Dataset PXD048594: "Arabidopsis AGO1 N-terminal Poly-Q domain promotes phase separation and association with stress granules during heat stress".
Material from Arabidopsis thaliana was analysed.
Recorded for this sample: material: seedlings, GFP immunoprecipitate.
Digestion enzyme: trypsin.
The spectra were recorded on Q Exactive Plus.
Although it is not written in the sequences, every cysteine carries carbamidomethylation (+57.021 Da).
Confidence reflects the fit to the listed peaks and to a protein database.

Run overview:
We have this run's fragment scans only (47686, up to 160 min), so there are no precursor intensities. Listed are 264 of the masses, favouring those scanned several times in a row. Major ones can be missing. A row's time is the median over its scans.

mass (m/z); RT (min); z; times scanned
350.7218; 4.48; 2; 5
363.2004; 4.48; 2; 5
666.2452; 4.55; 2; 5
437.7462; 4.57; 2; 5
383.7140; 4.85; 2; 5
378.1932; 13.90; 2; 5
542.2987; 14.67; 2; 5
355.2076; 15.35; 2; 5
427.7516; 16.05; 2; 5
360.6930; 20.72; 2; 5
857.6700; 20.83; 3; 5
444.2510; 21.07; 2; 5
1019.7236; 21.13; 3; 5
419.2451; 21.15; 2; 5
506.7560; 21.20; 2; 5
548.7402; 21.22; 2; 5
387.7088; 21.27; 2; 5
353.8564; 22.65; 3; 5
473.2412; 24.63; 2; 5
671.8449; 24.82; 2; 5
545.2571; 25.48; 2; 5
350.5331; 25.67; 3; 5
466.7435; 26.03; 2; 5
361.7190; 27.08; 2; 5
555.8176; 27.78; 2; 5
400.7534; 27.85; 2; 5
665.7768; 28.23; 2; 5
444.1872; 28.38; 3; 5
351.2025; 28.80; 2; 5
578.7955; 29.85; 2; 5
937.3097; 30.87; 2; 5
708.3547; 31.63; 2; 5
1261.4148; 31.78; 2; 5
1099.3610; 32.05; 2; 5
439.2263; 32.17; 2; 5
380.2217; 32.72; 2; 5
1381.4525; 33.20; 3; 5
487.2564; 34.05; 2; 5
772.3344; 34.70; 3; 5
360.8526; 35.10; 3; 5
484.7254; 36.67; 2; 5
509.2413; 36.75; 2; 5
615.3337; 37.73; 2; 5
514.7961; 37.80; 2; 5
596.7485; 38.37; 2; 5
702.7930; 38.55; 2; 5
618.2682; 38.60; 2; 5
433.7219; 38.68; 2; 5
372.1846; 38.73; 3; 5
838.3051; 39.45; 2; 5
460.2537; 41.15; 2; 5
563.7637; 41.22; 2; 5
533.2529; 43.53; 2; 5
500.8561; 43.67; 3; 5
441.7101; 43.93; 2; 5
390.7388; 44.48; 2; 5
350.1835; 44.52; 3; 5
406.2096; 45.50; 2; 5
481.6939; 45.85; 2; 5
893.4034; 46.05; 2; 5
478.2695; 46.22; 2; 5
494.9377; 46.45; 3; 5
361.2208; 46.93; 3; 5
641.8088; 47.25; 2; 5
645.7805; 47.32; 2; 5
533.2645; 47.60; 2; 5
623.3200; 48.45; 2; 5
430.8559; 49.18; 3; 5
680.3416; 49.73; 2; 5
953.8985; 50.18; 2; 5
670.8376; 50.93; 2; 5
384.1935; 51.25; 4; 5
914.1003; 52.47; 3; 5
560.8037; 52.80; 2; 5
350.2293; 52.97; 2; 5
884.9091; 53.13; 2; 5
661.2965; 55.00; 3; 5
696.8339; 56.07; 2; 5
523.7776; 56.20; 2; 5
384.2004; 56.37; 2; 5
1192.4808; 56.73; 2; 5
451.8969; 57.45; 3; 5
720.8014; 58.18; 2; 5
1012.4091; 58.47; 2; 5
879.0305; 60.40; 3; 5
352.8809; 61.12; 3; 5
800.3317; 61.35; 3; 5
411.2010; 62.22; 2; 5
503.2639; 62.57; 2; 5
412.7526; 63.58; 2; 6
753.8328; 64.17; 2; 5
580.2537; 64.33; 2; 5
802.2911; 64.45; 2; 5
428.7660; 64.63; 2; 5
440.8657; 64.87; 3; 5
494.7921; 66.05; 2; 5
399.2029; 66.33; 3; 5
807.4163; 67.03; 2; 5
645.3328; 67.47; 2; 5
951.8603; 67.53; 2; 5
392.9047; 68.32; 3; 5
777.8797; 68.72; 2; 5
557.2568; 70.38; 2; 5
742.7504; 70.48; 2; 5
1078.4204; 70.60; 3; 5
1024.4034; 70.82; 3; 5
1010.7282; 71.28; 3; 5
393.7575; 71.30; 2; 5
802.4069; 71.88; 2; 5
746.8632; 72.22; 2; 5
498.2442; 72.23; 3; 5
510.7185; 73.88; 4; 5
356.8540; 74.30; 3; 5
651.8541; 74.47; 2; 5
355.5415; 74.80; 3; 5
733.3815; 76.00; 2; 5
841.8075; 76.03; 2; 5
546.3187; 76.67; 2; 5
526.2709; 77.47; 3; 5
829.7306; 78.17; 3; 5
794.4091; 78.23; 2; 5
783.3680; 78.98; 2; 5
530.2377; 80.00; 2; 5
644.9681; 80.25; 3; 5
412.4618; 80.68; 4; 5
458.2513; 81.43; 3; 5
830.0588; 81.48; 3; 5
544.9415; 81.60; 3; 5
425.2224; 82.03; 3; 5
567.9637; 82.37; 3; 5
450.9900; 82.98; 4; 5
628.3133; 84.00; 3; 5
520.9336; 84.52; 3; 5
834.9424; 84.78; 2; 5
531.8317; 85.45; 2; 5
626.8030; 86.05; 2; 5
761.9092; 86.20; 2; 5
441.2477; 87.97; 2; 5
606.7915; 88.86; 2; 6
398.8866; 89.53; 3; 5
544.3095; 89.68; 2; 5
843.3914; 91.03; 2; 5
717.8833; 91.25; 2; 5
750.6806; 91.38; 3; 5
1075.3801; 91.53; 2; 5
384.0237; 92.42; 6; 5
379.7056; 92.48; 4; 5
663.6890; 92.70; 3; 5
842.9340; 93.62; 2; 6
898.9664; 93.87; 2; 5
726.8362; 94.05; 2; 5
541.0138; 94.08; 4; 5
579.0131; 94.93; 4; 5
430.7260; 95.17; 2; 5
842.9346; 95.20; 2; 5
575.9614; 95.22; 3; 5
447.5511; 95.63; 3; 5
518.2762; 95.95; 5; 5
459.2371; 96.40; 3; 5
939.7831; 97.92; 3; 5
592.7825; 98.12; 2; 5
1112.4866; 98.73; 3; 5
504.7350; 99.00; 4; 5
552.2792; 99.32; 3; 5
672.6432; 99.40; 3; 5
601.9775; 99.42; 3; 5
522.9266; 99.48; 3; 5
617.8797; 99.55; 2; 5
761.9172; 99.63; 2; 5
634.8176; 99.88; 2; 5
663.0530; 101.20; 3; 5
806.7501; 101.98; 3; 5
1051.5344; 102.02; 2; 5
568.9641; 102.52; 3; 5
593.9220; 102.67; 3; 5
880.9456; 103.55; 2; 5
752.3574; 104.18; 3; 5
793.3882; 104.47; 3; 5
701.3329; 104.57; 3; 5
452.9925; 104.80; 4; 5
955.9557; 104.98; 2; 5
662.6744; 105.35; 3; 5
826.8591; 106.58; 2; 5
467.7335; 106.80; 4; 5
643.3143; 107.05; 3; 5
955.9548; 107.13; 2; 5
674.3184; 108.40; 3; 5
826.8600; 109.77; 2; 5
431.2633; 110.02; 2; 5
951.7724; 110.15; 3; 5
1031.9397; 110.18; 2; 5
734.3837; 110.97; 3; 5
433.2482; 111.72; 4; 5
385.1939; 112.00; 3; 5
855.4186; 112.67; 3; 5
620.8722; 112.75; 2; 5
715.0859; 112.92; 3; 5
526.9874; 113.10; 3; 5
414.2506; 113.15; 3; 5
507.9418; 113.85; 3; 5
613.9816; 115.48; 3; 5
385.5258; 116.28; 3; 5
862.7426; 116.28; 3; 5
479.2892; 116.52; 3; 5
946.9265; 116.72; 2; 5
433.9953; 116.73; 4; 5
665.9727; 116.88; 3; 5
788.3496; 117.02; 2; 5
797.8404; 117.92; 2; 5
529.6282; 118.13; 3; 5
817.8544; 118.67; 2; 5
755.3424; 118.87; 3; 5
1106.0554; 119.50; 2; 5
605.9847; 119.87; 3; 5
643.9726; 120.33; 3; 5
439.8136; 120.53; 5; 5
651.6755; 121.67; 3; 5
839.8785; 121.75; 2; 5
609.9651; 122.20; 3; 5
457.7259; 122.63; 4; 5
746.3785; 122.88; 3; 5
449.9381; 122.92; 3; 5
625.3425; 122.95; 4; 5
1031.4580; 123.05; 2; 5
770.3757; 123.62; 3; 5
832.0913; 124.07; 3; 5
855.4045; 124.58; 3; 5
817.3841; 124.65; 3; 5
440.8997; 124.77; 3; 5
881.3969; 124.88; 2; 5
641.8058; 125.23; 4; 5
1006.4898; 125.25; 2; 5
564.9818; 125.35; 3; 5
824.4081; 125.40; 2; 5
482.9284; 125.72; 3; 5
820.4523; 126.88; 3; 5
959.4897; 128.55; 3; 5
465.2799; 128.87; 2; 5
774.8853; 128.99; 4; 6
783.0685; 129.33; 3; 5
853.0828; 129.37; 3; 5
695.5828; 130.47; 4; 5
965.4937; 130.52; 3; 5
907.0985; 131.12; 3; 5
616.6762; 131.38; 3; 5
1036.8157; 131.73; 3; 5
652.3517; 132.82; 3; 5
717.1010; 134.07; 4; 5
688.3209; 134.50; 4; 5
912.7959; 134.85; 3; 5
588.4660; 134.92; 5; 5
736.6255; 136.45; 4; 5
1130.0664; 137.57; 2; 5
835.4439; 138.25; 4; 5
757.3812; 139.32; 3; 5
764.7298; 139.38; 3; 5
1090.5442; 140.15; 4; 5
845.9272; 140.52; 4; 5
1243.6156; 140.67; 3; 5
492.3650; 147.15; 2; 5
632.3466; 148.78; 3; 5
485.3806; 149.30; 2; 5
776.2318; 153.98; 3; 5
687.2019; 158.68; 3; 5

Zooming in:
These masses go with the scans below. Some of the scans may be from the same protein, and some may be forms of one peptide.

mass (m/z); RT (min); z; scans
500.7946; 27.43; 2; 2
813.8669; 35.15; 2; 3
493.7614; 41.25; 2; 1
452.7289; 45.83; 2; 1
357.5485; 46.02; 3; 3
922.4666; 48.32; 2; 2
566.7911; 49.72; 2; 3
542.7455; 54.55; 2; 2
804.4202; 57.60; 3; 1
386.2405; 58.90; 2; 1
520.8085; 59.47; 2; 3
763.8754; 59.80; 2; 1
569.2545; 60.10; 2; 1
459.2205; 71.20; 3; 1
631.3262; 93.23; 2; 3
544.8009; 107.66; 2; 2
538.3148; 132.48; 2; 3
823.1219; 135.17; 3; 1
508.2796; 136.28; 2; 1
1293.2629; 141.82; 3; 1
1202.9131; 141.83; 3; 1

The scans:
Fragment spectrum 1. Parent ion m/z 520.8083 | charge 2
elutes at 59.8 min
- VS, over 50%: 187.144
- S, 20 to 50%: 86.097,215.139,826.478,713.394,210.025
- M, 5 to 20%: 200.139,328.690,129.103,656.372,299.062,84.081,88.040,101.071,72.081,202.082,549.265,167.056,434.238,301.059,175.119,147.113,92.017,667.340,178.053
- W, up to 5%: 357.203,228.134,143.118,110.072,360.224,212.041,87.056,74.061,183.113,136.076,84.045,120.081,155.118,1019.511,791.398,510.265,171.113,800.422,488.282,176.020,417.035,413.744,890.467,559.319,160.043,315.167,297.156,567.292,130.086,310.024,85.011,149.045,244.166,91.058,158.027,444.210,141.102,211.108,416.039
Marked peaks: 147.11 [y1+] | 360.22 [y3+] | 488.28 [y4+] | 559.32 [y5+] | 656.37 [y6+] | 328.69 [y6++] | 713.39 [y7+] | 357.20 [y7++] | 826.48 [y8+] | 413.74 [y8++] | 215.14 [b2+] | 129.10 [y1-H2O+] | 130.09 [y1-NH3+] | 74.06 [a1+] | 187.14 [a2+] | 143.12 [internal LG-CO] | 171.11 [internal LG] | 297.16 [internal PAQ] | 510.27 [internal PAQNV] | 72.08 [imm. V] | 84.05 [imm. Q-NH3] | 84.08 [imm. K-NH3] | 86.10 [imm. L/I] | 87.06 [imm. N] | 101.07 [imm. Q]
Top hit: TILGPAQNVK (prob. 0.99)
Protein: Probable mitochondrial-processing peptidase subunit beta, mitochondrial (MPPbeta, Q42290)

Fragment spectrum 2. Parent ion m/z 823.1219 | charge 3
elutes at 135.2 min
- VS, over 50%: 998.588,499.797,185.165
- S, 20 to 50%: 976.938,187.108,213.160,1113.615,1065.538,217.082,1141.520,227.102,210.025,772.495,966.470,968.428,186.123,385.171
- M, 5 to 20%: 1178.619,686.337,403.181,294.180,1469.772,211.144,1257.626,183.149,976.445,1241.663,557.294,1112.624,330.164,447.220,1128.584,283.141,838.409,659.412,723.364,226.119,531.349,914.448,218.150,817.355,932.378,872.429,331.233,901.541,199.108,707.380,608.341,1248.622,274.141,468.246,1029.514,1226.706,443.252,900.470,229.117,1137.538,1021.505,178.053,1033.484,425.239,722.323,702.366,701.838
Marked peaks: 218.15 [y2+] | 331.23 [y3+] | 531.35 [y5+] | 659.41 [y6+] | 772.50 [y7+] | 901.54 [y8+] | 998.59 [y9+] | 499.80 [y9++] | 1113.62 [y10+] | 1226.71 [y11+] | 213.16 [b2+] | 443.25 [b4+] | 1112.62 [b10+] | 1241.66 [b11+] | 1469.77 [b13+] | 425.24 [b4-H2O+] | 185.17 [a2+] | 330.16 [internal VET] | 468.25 [internal PELQ]
Top hit: IVETIKEEGIELDPELQSILAK (prob. 0.99)
Protein: Pentatricopeptide repeat-containing protein At3g15590, mitochondrial (At3g15590, Q9LRP6)

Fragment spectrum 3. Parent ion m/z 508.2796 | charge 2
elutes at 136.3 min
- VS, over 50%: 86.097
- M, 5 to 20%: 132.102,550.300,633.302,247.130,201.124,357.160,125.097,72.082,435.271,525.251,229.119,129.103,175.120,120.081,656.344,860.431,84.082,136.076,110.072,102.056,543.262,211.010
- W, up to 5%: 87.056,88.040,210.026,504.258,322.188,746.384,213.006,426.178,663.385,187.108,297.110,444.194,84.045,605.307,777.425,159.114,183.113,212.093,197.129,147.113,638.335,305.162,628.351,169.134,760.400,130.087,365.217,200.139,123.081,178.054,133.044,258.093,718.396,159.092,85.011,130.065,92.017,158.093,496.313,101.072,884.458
Marked peaks: 132.10 [y1+] | 247.13 [y2+] | 258.09 [b2+] | 357.16 [b3+] | 444.19 [b4+] | 543.26 [b5+] | 656.34 [b6+] | 884.46 [b8+] | 229.12 [y2-H2O+] | 426.18 [b4-H2O+] | 525.25 [b5-H2O+] | 638.34 [b6-H2O+] | 133.04 [a1+] | 628.35 [a6+] | 159.11 [internal VS-CO] | 169.13 [internal PV-CO] | 187.11 [internal VS] | 197.13 [internal PV] | 496.31 [internal PVSVL] | 72.08 [imm. V] | 86.10 [imm. L/I] | 88.04 [imm. D]
Top hit: CPVSVLLDI (prob. 0.99)
Protein: Pentatricopeptide repeat-containing protein At3g15590, mitochondrial (At3g15590, Q9LRP6)
Probable co-eluting peptide: ARFEELNIDLFR, 3+, precursor 508.27. Ions: 175.12 [y1+] | 322.19 [y2+] | 435.27 [y3+] | 504.26 [b4+] | 550.30 [y4+] | 633.30 [b5+] | 663.39 [y5+] | 746.38 [b6+] | 777.43 [y6+] | 860.43 [b7+]

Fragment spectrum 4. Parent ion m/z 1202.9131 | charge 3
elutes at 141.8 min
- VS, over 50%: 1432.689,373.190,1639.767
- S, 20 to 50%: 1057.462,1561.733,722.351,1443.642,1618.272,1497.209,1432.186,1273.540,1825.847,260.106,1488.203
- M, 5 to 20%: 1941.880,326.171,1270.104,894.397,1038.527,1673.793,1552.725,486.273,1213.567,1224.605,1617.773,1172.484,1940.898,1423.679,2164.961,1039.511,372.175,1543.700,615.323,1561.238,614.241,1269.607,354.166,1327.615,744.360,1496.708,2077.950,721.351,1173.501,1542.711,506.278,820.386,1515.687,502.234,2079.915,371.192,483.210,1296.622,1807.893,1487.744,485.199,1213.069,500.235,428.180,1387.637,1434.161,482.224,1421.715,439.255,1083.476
Marked peaks: 506.28 [y4+] | 722.35 [y6+] | 894.40 [y8+] | 1057.46 [y9+] | 1172.48 [y10+] | 1273.54 [y11+] | 1443.64 [y13+] | 1542.71 [y14+] | 1639.77 [y15+] | 820.39 [y15++] | 1825.85 [y16+] | 2077.95 [y18+] | 2164.96 [y19+] | 1213.07 [y21++] | 1269.61 [y22++] | 1432.19 [y25++] | 1496.71 [y26++] | 1561.24 [y27++] | 1617.77 [y28++] | 373.19 [b3+] | 486.27 [b4+] | 615.32 [b5+] | 744.36 [b6+] | 1423.68 [y25-NH3++] | 1488.20 [y26-NH3++] | 1552.73 [y27-NH3++] | 260.11 [internal MQ] | 326.17 [internal PLD] | 354.17 [internal LEE-H2O] | 371.19 [internal QLE] | 372.18 [internal LEE] | 439.26 [internal PLDI] | 500.24 [internal QLEE] | 502.23 [internal MQLE] | 1213.57 [y21++ isotope] | 1270.10 [y22++ isotope] | 1432.69 [y25++ isotope] | 1618.27 [y28++ isotope]
Top hit: LMQLEEPLDIFLSHDWPVGITDYGDSESLMR (prob. 0.99)
Protein: Lariat debranching enzyme (DBR1, Q94K01)

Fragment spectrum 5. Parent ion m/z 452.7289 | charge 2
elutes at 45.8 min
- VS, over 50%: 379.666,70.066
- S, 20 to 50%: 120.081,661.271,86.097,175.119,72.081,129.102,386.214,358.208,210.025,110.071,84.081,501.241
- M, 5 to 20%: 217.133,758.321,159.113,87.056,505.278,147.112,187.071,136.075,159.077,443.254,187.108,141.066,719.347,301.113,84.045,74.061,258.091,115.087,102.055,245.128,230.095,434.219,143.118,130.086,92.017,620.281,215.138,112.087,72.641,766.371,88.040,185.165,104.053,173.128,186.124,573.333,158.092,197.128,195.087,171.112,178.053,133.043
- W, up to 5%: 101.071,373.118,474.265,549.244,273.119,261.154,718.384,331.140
Marked peaks: 147.11 [y1+] | 261.15 [y2+] | 358.21 [y3+] | 505.28 [y4+] | 718.38 [y6+] | 187.07 [b2+] | 301.11 [b3+] | 129.10 [y1-H2O+] | 130.09 [y1-NH3+] | 159.08 [a2+] | 273.12 [a3+] | 70.07 [imm. P] | 72.08 [imm. V] | 84.08 [imm. K-NH3] | 87.06 [imm. N] | 88.04 [imm. D] | 120.08 [imm. F]
Top hit: ADNVFPNK (prob. 0.99)
Protein: Pentatricopeptide repeat-containing protein At3g15590, mitochondrial (At3g15590, Q9LRP6)
Probable co-eluting peptide: FPCDGPGR, 2+, precursor 453.20. Ions: 175.12 [y1+] | 245.13 [b2+] | 386.21 [y4+] | 501.24 [y5+] | 661.27 [y6+] | 758.32 [y7+]

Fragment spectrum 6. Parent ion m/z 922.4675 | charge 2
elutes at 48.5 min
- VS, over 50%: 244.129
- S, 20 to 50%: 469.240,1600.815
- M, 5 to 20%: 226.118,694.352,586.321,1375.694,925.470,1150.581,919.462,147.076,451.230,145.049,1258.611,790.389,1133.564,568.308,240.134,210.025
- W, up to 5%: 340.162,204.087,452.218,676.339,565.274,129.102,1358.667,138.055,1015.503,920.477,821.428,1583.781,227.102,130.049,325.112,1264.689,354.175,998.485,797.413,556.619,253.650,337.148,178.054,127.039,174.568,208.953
Marked peaks: 147.08 [y1+] | 244.13 [y2+] | 469.24 [y4+] | 694.35 [y6+] | 919.46 [y8+] | 1258.61 [y11+] | 586.32 [b5+] | 797.41 [b7+] | 925.47 [b8+] | 1150.58 [b10+] | 1375.69 [b12+] | 1600.82 [b14+] | 130.05 [y1-NH3+] | 226.12 [y2-H2O+] | 227.10 [y2-NH3+] | 354.18 [y3-H2O+] | 451.23 [y4-H2O+] | 452.22 [y4-NH3+] | 568.31 [b5-H2O+] | 1133.56 [b10-NH3+] | 1358.67 [b12-NH3+] | 1583.78 [b14-NH3+] | 340.16 [internal QPN] | 565.27 [internal PNQPQ] | 676.34 [internal PQPQPQ]
Top hit: LSEKQPNQPQPQPQPQ (prob. 0.90)
Protein: Trihelix transcription factor DF1 (DF1, Q9C6K3)

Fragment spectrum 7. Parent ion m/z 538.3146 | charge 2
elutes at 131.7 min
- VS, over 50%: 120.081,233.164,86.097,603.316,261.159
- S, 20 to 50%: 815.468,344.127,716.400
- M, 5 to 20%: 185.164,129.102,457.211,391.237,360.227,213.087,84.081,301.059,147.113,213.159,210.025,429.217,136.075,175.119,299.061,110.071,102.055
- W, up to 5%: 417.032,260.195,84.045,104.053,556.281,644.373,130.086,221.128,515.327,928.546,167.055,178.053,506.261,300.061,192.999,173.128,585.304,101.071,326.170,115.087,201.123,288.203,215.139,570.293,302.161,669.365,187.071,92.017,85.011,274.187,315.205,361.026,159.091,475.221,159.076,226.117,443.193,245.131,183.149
Marked peaks: 147.11 [y1+] | 260.20 [y2+] | 391.24 [y3+] | 506.26 [y4+] | 603.32 [y5+] | 302.16 [y5++] | 716.40 [y6+] | 815.47 [y7+] | 928.55 [y8+] | 261.16 [b2+] | 360.23 [b3+] | 129.10 [y1-H2O+] | 130.09 [y1-NH3+] | 585.30 [y5-H2O+] | 233.16 [a2+] | 185.16 [internal LV-CO] | 213.09 [internal PD] | 213.16 [internal LV] | 245.13 [internal ML] | 326.17 [internal IPD] | 344.13 [internal PDM] | 457.21 [internal IPDM] | 84.08 [imm. K-NH3] | 86.10 [imm. L/I] | 104.05 [imm. M] | 120.08 [imm. F]
Top hit: FLVIPDMLK (prob. 0.99)
Protein: Small nuclear ribonucleoprotein SmD3a (SMD3A, Q9S7E6)

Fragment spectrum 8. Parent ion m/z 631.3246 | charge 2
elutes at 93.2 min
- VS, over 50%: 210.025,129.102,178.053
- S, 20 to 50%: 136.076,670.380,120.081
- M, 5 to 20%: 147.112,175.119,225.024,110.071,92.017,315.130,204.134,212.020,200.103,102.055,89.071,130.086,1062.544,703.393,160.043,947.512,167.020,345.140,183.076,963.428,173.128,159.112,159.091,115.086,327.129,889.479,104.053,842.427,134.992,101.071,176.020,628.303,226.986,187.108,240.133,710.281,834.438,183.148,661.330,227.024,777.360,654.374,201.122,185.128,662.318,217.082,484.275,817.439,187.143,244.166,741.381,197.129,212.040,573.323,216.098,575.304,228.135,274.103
Marked peaks: 147.11 [y1+] | 204.13 [y2+] | 575.30 [y5+] | 703.39 [y6+] | 834.44 [y7+] | 947.51 [y8+] | 1062.54 [y9+] | 200.10 [b2+] | 315.13 [b3+] | 129.10 [y1-H2O+] | 130.09 [y1-NH3+] | 187.11 [y2-NH3+] | 183.08 [b2-NH3+] | 101.07 [imm. Q] | 102.06 [imm. E] | 104.05 [imm. M]
Top hit: AQDLMKEIEGK (prob. 0.99)
Protein: Pentatricopeptide repeat-containing protein At3g15590, mitochondrial (At3g15590, Q9LRP6)

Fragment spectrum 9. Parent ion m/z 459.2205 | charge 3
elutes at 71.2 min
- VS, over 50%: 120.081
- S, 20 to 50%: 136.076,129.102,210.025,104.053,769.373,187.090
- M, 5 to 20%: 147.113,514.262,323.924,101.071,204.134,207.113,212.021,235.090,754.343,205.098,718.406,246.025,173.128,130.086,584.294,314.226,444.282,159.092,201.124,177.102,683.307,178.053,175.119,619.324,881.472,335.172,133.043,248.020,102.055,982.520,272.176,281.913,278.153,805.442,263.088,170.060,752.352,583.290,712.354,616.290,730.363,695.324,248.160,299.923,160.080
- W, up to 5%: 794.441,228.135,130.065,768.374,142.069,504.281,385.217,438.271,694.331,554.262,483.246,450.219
Marked peaks: 147.11 [y1+] | 438.27 [y3+] | 794.44 [y7+] | 881.47 [y8+] | 982.52 [y9+] | 263.09 [b2+] | 129.10 [y1-H2O+] | 130.09 [y1-NH3+] | 483.25 [y9-NH3++] | 235.09 [a2+] | 102.06 [imm. E] | 104.05 [imm. M] | 136.08 [imm. Y]
Top hit: MMMTSGEAVKYK (prob. 0.99)
Protein: ADP,ATP carrier protein 1, mitochondrial (AAC1, P31167) (or a close relative)

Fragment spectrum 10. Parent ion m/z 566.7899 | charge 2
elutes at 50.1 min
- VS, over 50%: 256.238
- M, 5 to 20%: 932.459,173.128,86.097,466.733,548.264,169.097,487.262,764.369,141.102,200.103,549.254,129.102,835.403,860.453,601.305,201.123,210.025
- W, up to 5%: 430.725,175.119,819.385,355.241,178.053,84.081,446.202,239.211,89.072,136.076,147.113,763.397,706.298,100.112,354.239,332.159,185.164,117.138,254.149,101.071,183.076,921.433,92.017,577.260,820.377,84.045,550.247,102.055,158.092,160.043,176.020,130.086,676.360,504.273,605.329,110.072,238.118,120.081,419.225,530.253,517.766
Marked peaks: 175.12 [y1+] | 487.26 [y4+] | 601.31 [y5+] | 764.37 [y6+] | 835.40 [y7+] | 932.46 [y8+] | 466.73 [y8++] | 201.12 [b2+] | 158.09 [y1-NH3+] | 173.13 [a2+] | 332.16 [internal PAY] | 446.20 [internal PAYN] | 84.05 [imm. Q-NH3] | 101.07 [imm. Q] | 136.08 [imm. Y]
Top hit: TVPAYNPSQR (prob. 0.99)
Protein: Lariat debranching enzyme (DBR1, Q94K01)

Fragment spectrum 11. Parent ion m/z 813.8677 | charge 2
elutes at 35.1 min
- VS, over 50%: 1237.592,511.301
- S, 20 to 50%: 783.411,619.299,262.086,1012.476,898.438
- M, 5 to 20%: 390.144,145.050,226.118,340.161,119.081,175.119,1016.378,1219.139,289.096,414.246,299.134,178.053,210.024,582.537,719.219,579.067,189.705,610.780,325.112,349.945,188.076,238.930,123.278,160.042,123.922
Marked peaks: 175.12 [y1+] | 414.25 [y4+] | 511.30 [y5+] | 783.41 [y9+] | 898.44 [y10+] | 1012.48 [y11+] | 1237.59 [y13+] | 619.30 [y13++] | 262.09 [b2+] | 390.14 [b3+] | 610.78 [y13-NH3++] | 226.12 [internal QP] | 289.10 [internal CQ] | 340.16 [internal PQN]
Top hit: TCQPQNN[Deamidated]GSGAPPAAR (prob. 0.99)
Protein: La-related protein 6B (LARP6B, O80567)

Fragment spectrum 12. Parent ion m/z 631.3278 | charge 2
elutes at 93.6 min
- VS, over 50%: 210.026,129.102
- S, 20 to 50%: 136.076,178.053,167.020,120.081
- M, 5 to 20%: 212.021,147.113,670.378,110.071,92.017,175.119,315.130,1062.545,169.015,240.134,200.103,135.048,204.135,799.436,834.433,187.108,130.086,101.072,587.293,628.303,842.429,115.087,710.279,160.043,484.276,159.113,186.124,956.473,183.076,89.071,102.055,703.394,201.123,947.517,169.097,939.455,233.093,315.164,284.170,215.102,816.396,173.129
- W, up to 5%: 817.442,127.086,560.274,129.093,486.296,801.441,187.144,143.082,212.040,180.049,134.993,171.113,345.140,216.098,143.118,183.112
Same precursor as scan 8 and at about the same time. Recurring here: scan 8's b2+, b3+, y1+, y2+, y6+, y7+, y8+ and y9+.
Marked peaks: 147.11 [y1+] | 204.14 [y2+] | 703.39 [y6+] | 834.43 [y7+] | 947.52 [y8+] | 1062.55 [y9+] | 200.10 [b2+] | 315.13 [b3+] | 816.40 [b7+] | 129.10 [y1-H2O+] | 130.09 [y1-NH3+] | 186.12 [y2-H2O+] | 187.11 [y2-NH3+] | 315.16 [y3-H2O+] | 587.29 [y10-NH3++] | 183.08 [b2-NH3+] | 101.07 [imm. Q] | 102.06 [imm. E]
Top hit: AQDLMKEIEGK (prob. 0.99)
Protein: Pentatricopeptide repeat-containing protein At3g15590, mitochondrial (At3g15590, Q9LRP6)

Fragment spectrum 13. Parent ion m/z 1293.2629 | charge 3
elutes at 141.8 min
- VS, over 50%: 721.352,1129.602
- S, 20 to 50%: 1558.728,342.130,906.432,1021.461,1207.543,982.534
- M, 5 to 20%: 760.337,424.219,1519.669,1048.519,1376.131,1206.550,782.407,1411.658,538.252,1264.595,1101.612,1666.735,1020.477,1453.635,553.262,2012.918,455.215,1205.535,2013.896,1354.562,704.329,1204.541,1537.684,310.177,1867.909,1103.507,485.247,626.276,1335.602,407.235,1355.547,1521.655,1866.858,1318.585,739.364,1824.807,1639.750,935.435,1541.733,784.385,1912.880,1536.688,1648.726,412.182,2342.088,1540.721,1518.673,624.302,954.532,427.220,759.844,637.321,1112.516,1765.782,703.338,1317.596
Marked peaks: 310.18 [y2+] | 424.22 [y3+] | 553.26 [y4+] | 624.30 [y5+] | 721.35 [y6+] | 906.43 [y8+] | 1020.48 [y9+] | 1206.55 [y10+] | 1536.69 [y12+] | 1537.68 [y25++] | 935.44 [b8+] | 1048.52 [b9+] | 1264.60 [b11+] | 1411.66 [b12+] | 1558.73 [b13+] | 2012.92 [b17+] | 2342.09 [b20+] | 703.34 [y6-H2O+] | 704.33 [y6-NH3+] | 1317.60 [y11-NH3+] | 1518.67 [y12-H2O+] | 1519.67 [y12-NH3+] | 759.84 [y12-H2O++] | 760.34 [y12-NH3++] | 1540.72 [b13-H2O+] | 342.13 [internal PED] | 412.18 [internal PAEN] | 455.22 [internal PEDI] | 1541.73 [b13-H2O+ isotope]
Top hit: DKVSLTCMITDFFPEDITVEW[Oxidation]QWNGQPAENYK (prob. 0.95)

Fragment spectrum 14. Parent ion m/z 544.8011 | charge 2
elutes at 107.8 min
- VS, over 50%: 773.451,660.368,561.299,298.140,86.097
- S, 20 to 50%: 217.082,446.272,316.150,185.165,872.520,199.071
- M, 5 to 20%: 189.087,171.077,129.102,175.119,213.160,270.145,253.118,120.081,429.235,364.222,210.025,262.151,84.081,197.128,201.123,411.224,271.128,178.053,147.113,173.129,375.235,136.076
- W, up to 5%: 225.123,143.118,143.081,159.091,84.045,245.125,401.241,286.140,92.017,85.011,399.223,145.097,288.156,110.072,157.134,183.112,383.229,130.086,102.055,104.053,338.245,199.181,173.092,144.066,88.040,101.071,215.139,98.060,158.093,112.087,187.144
Marked peaks: 175.12 [y1+] | 561.30 [y5+] | 660.37 [y6+] | 773.45 [y7+] | 872.52 [y8+] | 217.08 [b2+] | 316.15 [b3+] | 429.24 [b4+] | 158.09 [y1-NH3+] | 199.07 [b2-H2O+] | 298.14 [b3-H2O+] | 411.22 [b4-H2O+] | 102.06 [a1+] | 189.09 [a2+] | 288.16 [a3+] | 401.24 [a4+] | 185.17 [internal VI-CO] | 213.16 [internal VI] | 84.05 [imm. E-H2O] | 86.10 [imm. L/I] | 112.09 [imm. R-NH3]
Top hit: ESVIVSEGIR (prob. 0.75)

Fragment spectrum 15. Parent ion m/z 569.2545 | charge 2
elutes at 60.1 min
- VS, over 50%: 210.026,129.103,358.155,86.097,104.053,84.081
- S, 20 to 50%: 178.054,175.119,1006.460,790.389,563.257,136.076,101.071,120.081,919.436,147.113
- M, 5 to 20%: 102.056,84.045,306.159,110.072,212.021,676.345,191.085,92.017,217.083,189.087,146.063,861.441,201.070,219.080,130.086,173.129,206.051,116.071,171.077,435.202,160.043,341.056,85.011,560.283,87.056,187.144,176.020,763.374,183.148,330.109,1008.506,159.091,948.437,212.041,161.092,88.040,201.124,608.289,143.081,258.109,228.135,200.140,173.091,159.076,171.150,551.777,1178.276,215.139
Marked peaks: 175.12 [y1+] | 306.16 [y2+] | 435.20 [y3+] | 563.26 [y4+] | 676.35 [y5+] | 790.39 [y6+] | 919.44 [y7+] | 1006.46 [y8+] | 219.08 [b2+] | 201.07 [b2-H2O+] | 330.11 [b3-H2O+] | 191.09 [a2+] | 84.05 [imm. E-H2O] | 86.10 [imm. L/I] | 87.06 [imm. N] | 101.07 [imm. Q] | 102.06 [imm. E] | 104.05 [imm. M]
Top hit: MSENIQEMR (prob. 0.99)
Protein: Probable nicotianamine synthase 4 (NAS4, Q9C7X5)

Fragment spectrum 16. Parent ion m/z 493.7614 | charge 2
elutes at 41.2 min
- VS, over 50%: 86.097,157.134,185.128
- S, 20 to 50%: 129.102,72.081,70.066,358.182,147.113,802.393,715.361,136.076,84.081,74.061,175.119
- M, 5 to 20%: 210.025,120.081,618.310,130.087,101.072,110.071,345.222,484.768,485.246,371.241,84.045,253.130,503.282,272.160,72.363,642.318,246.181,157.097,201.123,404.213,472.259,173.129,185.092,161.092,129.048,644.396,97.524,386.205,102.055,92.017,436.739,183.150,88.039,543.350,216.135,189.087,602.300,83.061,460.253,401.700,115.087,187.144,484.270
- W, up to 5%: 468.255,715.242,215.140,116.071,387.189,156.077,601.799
Marked peaks: 147.11 [y1+] | 404.21 [y3+] | 503.28 [y4+] | 618.31 [y5+] | 715.36 [y6+] | 358.18 [y6++] | 802.39 [y7+] | 401.70 [y7++] | 185.13 [b2+] | 272.16 [b3+] | 129.10 [y1-H2O+] | 130.09 [y1-NH3+] | 386.21 [y3-H2O+] | 387.19 [y3-NH3+] | 157.13 [a2+] | 485.25 [prec-NH3++] | 157.10 [internal SP-CO] | 173.13 [internal LS-CO] | 185.09 [internal SP] | 201.12 [internal LS] | 70.07 [imm. P] | 72.08 [imm. V] | 84.05 [imm. E-H2O] | 84.08 [imm. K-NH3] | 86.10 [imm. L/I] | 88.04 [imm. D] | 101.07 [imm. Q] | 102.06 [imm. E]
Top hit: ALSPDVQEK (prob. 0.99)
Protein: Putative methylesterase 14, chloroplastic (MES14, Q9FVW3) (or a close relative)

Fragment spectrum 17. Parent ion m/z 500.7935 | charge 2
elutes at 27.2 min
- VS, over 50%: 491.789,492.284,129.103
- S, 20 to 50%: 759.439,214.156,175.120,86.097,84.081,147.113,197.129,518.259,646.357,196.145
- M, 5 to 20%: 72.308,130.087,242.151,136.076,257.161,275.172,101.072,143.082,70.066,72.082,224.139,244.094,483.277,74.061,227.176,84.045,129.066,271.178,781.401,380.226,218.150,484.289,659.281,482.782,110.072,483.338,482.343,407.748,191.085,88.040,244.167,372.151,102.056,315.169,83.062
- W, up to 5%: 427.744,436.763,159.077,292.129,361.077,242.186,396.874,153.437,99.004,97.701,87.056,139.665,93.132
Marked peaks: 147.11 [y1+] | 218.15 [y2+] | 275.17 [y3+] | 518.26 [y5+] | 646.36 [y6+] | 759.44 [y7+] | 380.23 [y7++] | 436.76 [y8++] | 242.15 [b2+] | 483.34 [b4+] | 427.74 [b8++] | 129.10 [y1-H2O+] | 130.09 [y1-NH3+] | 257.16 [y3-H2O+] | 315.17 [y6-NH3++] | 224.14 [b2-H2O+] | 101.07 [a1+] | 214.16 [a2+] | 491.79 [prec-H2O++] | 492.28 [prec-NH3++] | 129.07 [internal GA] | 227.18 [internal IL] | 242.19 [internal LK] | 244.09 [internal NE] | 372.15 [internal NEGA] | 84.05 [imm. E-H2O] | 84.08 [imm. K-NH3] | 86.10 [imm. L/I] | 87.06 [imm. N] | 102.06 [imm. E]
Top hit: QILKNEGAK (prob. 0.99)
Protein: ADP,ATP carrier protein 1, mitochondrial (AAC1, P31167)

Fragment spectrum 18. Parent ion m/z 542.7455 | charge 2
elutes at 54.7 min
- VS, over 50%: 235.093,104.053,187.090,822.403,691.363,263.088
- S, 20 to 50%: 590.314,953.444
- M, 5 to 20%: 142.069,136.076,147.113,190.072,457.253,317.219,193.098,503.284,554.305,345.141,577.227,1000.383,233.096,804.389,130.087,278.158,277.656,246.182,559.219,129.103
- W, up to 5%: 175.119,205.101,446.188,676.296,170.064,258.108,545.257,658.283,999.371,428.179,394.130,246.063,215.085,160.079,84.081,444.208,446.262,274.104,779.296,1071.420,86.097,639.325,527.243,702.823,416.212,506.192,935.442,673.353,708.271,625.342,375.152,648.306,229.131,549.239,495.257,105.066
Relative to scan 9, the neutral mass is about 291.16 Da lighter. Shared peaks include that scan's b2+ and y1+. Shifted by that mass: that scan's y7+ to 503.28 (y5+ here), y8+ to 590.31 (y6+ here), y9+ to 691.36 (y7+ here).
Marked peaks: 147.11 [y1+] | 246.18 [y2+] | 317.22 [y3+] | 446.26 [y4+] | 503.28 [y5+] | 590.31 [y6+] | 691.36 [y7+] | 822.40 [y8+] | 953.44 [y9+] | 263.09 [b2+] | 394.13 [b3+] | 129.10 [y1-H2O+] | 130.09 [y1-NH3+] | 673.35 [y7-H2O+] | 804.39 [y8-H2O+] | 935.44 [y9-H2O+] | 235.09 [a2+] | 205.10 [internal MT-CO] | 215.09 [internal MT-H2O] | 233.10 [internal MT] | 258.11 [internal GEA] | 274.10 [internal SGE] | 345.14 [internal SGEA] | 375.15 [internal TSGE] | 84.08 [imm. K-NH3] | 104.05 [imm. M]
Top hit: MMMTSGEAVK (prob. 0.99)
Protein: ADP,ATP carrier protein 1, mitochondrial (AAC1, P31167) (or a close relative)

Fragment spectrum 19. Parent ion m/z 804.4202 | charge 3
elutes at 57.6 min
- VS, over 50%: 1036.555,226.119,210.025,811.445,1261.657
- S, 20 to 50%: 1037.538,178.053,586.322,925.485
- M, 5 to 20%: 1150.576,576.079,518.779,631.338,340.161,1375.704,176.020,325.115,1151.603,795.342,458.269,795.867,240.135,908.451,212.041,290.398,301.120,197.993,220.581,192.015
Relative to scan 6, this peptide measures about 567.32 Da heavier. The peaks in common include that scan's b5+, b8+, b10+ and b12+. Shifted by that mass: scan 6's y2+ to 811.45 (y7+ here), y4+ to 1036.56 (y9+ here), y6+ to 1261.66 (y11+ here).
Marked peaks: 811.45 [y7+] | 1036.56 [y9+] | 518.78 [y9++] | 1261.66 [y11+] | 631.34 [y11++] | 458.27 [b4+] | 586.32 [b5+] | 925.49 [b8+] | 1150.58 [b10+] | 1375.70 [b12+] | 908.45 [b8-NH3+] | 226.12 [internal QP] | 340.16 [internal QPN]
Top hit: LSEKQPNQPQPQPQPQQVRPS (prob. 0.90)
Protein: Trihelix transcription factor DF1 (DF1, Q9C6K3)

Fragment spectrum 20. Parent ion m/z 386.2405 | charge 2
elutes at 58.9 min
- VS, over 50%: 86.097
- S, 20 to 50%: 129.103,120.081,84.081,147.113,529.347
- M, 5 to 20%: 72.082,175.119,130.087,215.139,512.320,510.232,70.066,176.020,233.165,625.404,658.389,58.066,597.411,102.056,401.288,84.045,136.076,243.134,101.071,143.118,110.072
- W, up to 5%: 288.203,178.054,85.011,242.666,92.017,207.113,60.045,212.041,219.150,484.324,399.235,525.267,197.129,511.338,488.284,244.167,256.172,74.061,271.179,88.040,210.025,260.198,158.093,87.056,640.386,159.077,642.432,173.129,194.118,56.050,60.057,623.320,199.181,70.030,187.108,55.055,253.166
Marked peaks: 175.12 [y1+] | 288.20 [y2+] | 401.29 [y3+] | 529.35 [y5+] | 642.43 [y6+] | 243.13 [b2+] | 158.09 [y1-NH3+] | 271.18 [y2-NH3+] | 512.32 [y5-NH3+] | 625.40 [y6-NH3+] | 102.06 [a1+] | 215.14 [a2+] | 84.05 [imm. E-H2O] | 86.10 [imm. L/I]
Top hit: EIGALIR (prob. 0.50); else EIGALLR (prob. 0.50)
I/L variants: identical fragment masses.
Protein: Pentatricopeptide repeat-containing protein MRL1, chloroplastic (MRL1, Q0WLC6) (or a close relative)

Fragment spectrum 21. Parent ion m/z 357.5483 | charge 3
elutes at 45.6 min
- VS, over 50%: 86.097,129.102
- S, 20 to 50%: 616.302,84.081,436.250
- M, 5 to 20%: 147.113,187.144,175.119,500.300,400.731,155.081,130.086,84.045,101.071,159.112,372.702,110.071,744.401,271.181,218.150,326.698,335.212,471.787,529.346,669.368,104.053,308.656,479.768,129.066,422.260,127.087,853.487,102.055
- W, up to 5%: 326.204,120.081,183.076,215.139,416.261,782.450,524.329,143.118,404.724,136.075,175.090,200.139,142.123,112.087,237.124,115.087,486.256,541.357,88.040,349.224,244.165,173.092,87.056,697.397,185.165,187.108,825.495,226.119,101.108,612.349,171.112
Marked peaks: 147.11 [y1+] | 218.15 [y2+] | 422.26 [y7++] | 471.79 [y8++] | 500.30 [y9++] | 129.07 [b2+] | 853.49 [b8+] | 129.10 [y1-H2O+] | 130.09 [y1-NH3+] | 825.50 [y7-H2O+] | 101.07 [a2+] | 200.14 [a3+] | 84.05 [imm. E-H2O] | 84.08 [imm. K-NH3] | 86.10 [imm. L/I] | 101.11 [imm. K] | 102.06 [imm. E] | 112.09 [imm. R-NH3]
Top hit: AGVVRQELAK (prob. 0.99)
Protein: Large ribosomal subunit protein eL14y (RPL14B, Q9T043)

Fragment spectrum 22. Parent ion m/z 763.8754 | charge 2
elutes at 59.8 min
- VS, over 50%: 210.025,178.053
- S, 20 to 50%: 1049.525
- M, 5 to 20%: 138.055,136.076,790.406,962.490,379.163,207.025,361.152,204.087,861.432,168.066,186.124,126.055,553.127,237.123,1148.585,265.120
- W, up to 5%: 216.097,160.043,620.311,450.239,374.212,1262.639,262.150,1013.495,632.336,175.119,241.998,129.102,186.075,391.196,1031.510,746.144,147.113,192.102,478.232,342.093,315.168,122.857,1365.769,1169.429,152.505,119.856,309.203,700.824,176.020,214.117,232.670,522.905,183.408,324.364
Marked peaks: 175.12 [y1+] | 262.15 [y2+] | 391.20 [y3+] | 632.34 [y5+] | 790.41 [y7+] | 861.43 [y8+] | 962.49 [y9+] | 1049.53 [y10+] | 1148.59 [y11+] | 1262.64 [y12+] | 265.12 [b2+] | 379.16 [b3+] | 478.23 [b4+] | 1031.51 [y10-H2O+] | 361.15 [b3-H2O+] | 237.12 [a2+] | 450.24 [a4+] | 315.17 [internal TNV] | 136.08 [imm. Y]
Top hit: YTNVSTAGTIQESR (prob. 0.99)
Protein: Lariat debranching enzyme (DBR1, Q94K01)

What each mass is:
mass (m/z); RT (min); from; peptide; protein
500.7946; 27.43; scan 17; QILKNEGAK; AAC1
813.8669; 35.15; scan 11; TCQPQNN[Deamidated]GSGAPPAAR; LARP6B
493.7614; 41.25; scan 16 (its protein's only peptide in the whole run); ALSPDVQEK; MES14 (or a close relative) (rests on one peptide)
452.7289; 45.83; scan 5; ADNVFPNK; At3g15590
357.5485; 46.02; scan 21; AGVVRQELAK; RPL14B
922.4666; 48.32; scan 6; LSEKQPNQPQPQPQPQ; DF1
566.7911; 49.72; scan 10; TVPAYNPSQR; DBR1
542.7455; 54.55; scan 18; MMMTSGEAVK; AAC1 (or a close relative)
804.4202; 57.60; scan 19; LSEKQPNQPQPQPQPQQVRPS; DF1
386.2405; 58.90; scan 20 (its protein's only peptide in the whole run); EIGALIR (I or L uncertain); MRL1 (or a close relative) (rests on one peptide)
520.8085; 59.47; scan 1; TILGPAQNVK; MPPbeta
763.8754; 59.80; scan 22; YTNVSTAGTIQESR; DBR1
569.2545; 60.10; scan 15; MSENIQEMR; NAS4
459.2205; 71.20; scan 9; MMMTSGEAVKYK; AAC1 (or a close relative)
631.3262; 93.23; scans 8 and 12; AQDLMKEIEGK; At3g15590
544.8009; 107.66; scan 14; ESVIVSEGIR (uncertain); -
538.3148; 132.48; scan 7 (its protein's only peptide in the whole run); FLVIPDMLK; SMD3A (rests on one peptide)
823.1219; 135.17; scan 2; IVETIKEEGIELDPELQSILAK; At3g15590
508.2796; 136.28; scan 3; CPVSVLLDI; At3g15590
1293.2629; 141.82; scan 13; DKVSLTCMITDFFPEDITVEW[Oxidation]QWNGQPAENYK; -
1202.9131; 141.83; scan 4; LMQLEEPLDIFLSHDWPVGITDYGDSESLMR; DBR1

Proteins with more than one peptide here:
- Scans 2, 3, 5, 8 and 12: 4 peptides of Pentatricopeptide repeat-containing protein At3g15590, mitochondrial (At3g15590, Q9LRP6). These scans cover residues 333-354, 365-375, 580-587 and 602-610 of its 610 residues.
- Scans 4, 10 and 22: 3 peptides of Lariat debranching enzyme (DBR1, Q94K01). These scans cover residues 161-191, 296-309 and 329-338 of its 418 residues.
- Scans 6 and 19: 2 peptides of Trihelix transcription factor DF1 (DF1, Q9C6K3). These scans cover residues 330-350 of its 603 residues.
- Scans 9, 17 and 18: 3 peptides of ADP,ATP carrier protein 1, mitochondrial (AAC1, P31167). These scans cover residues 314-325 and 333-341 of its 381 residues. 2 of the peptides could also come from a close relative.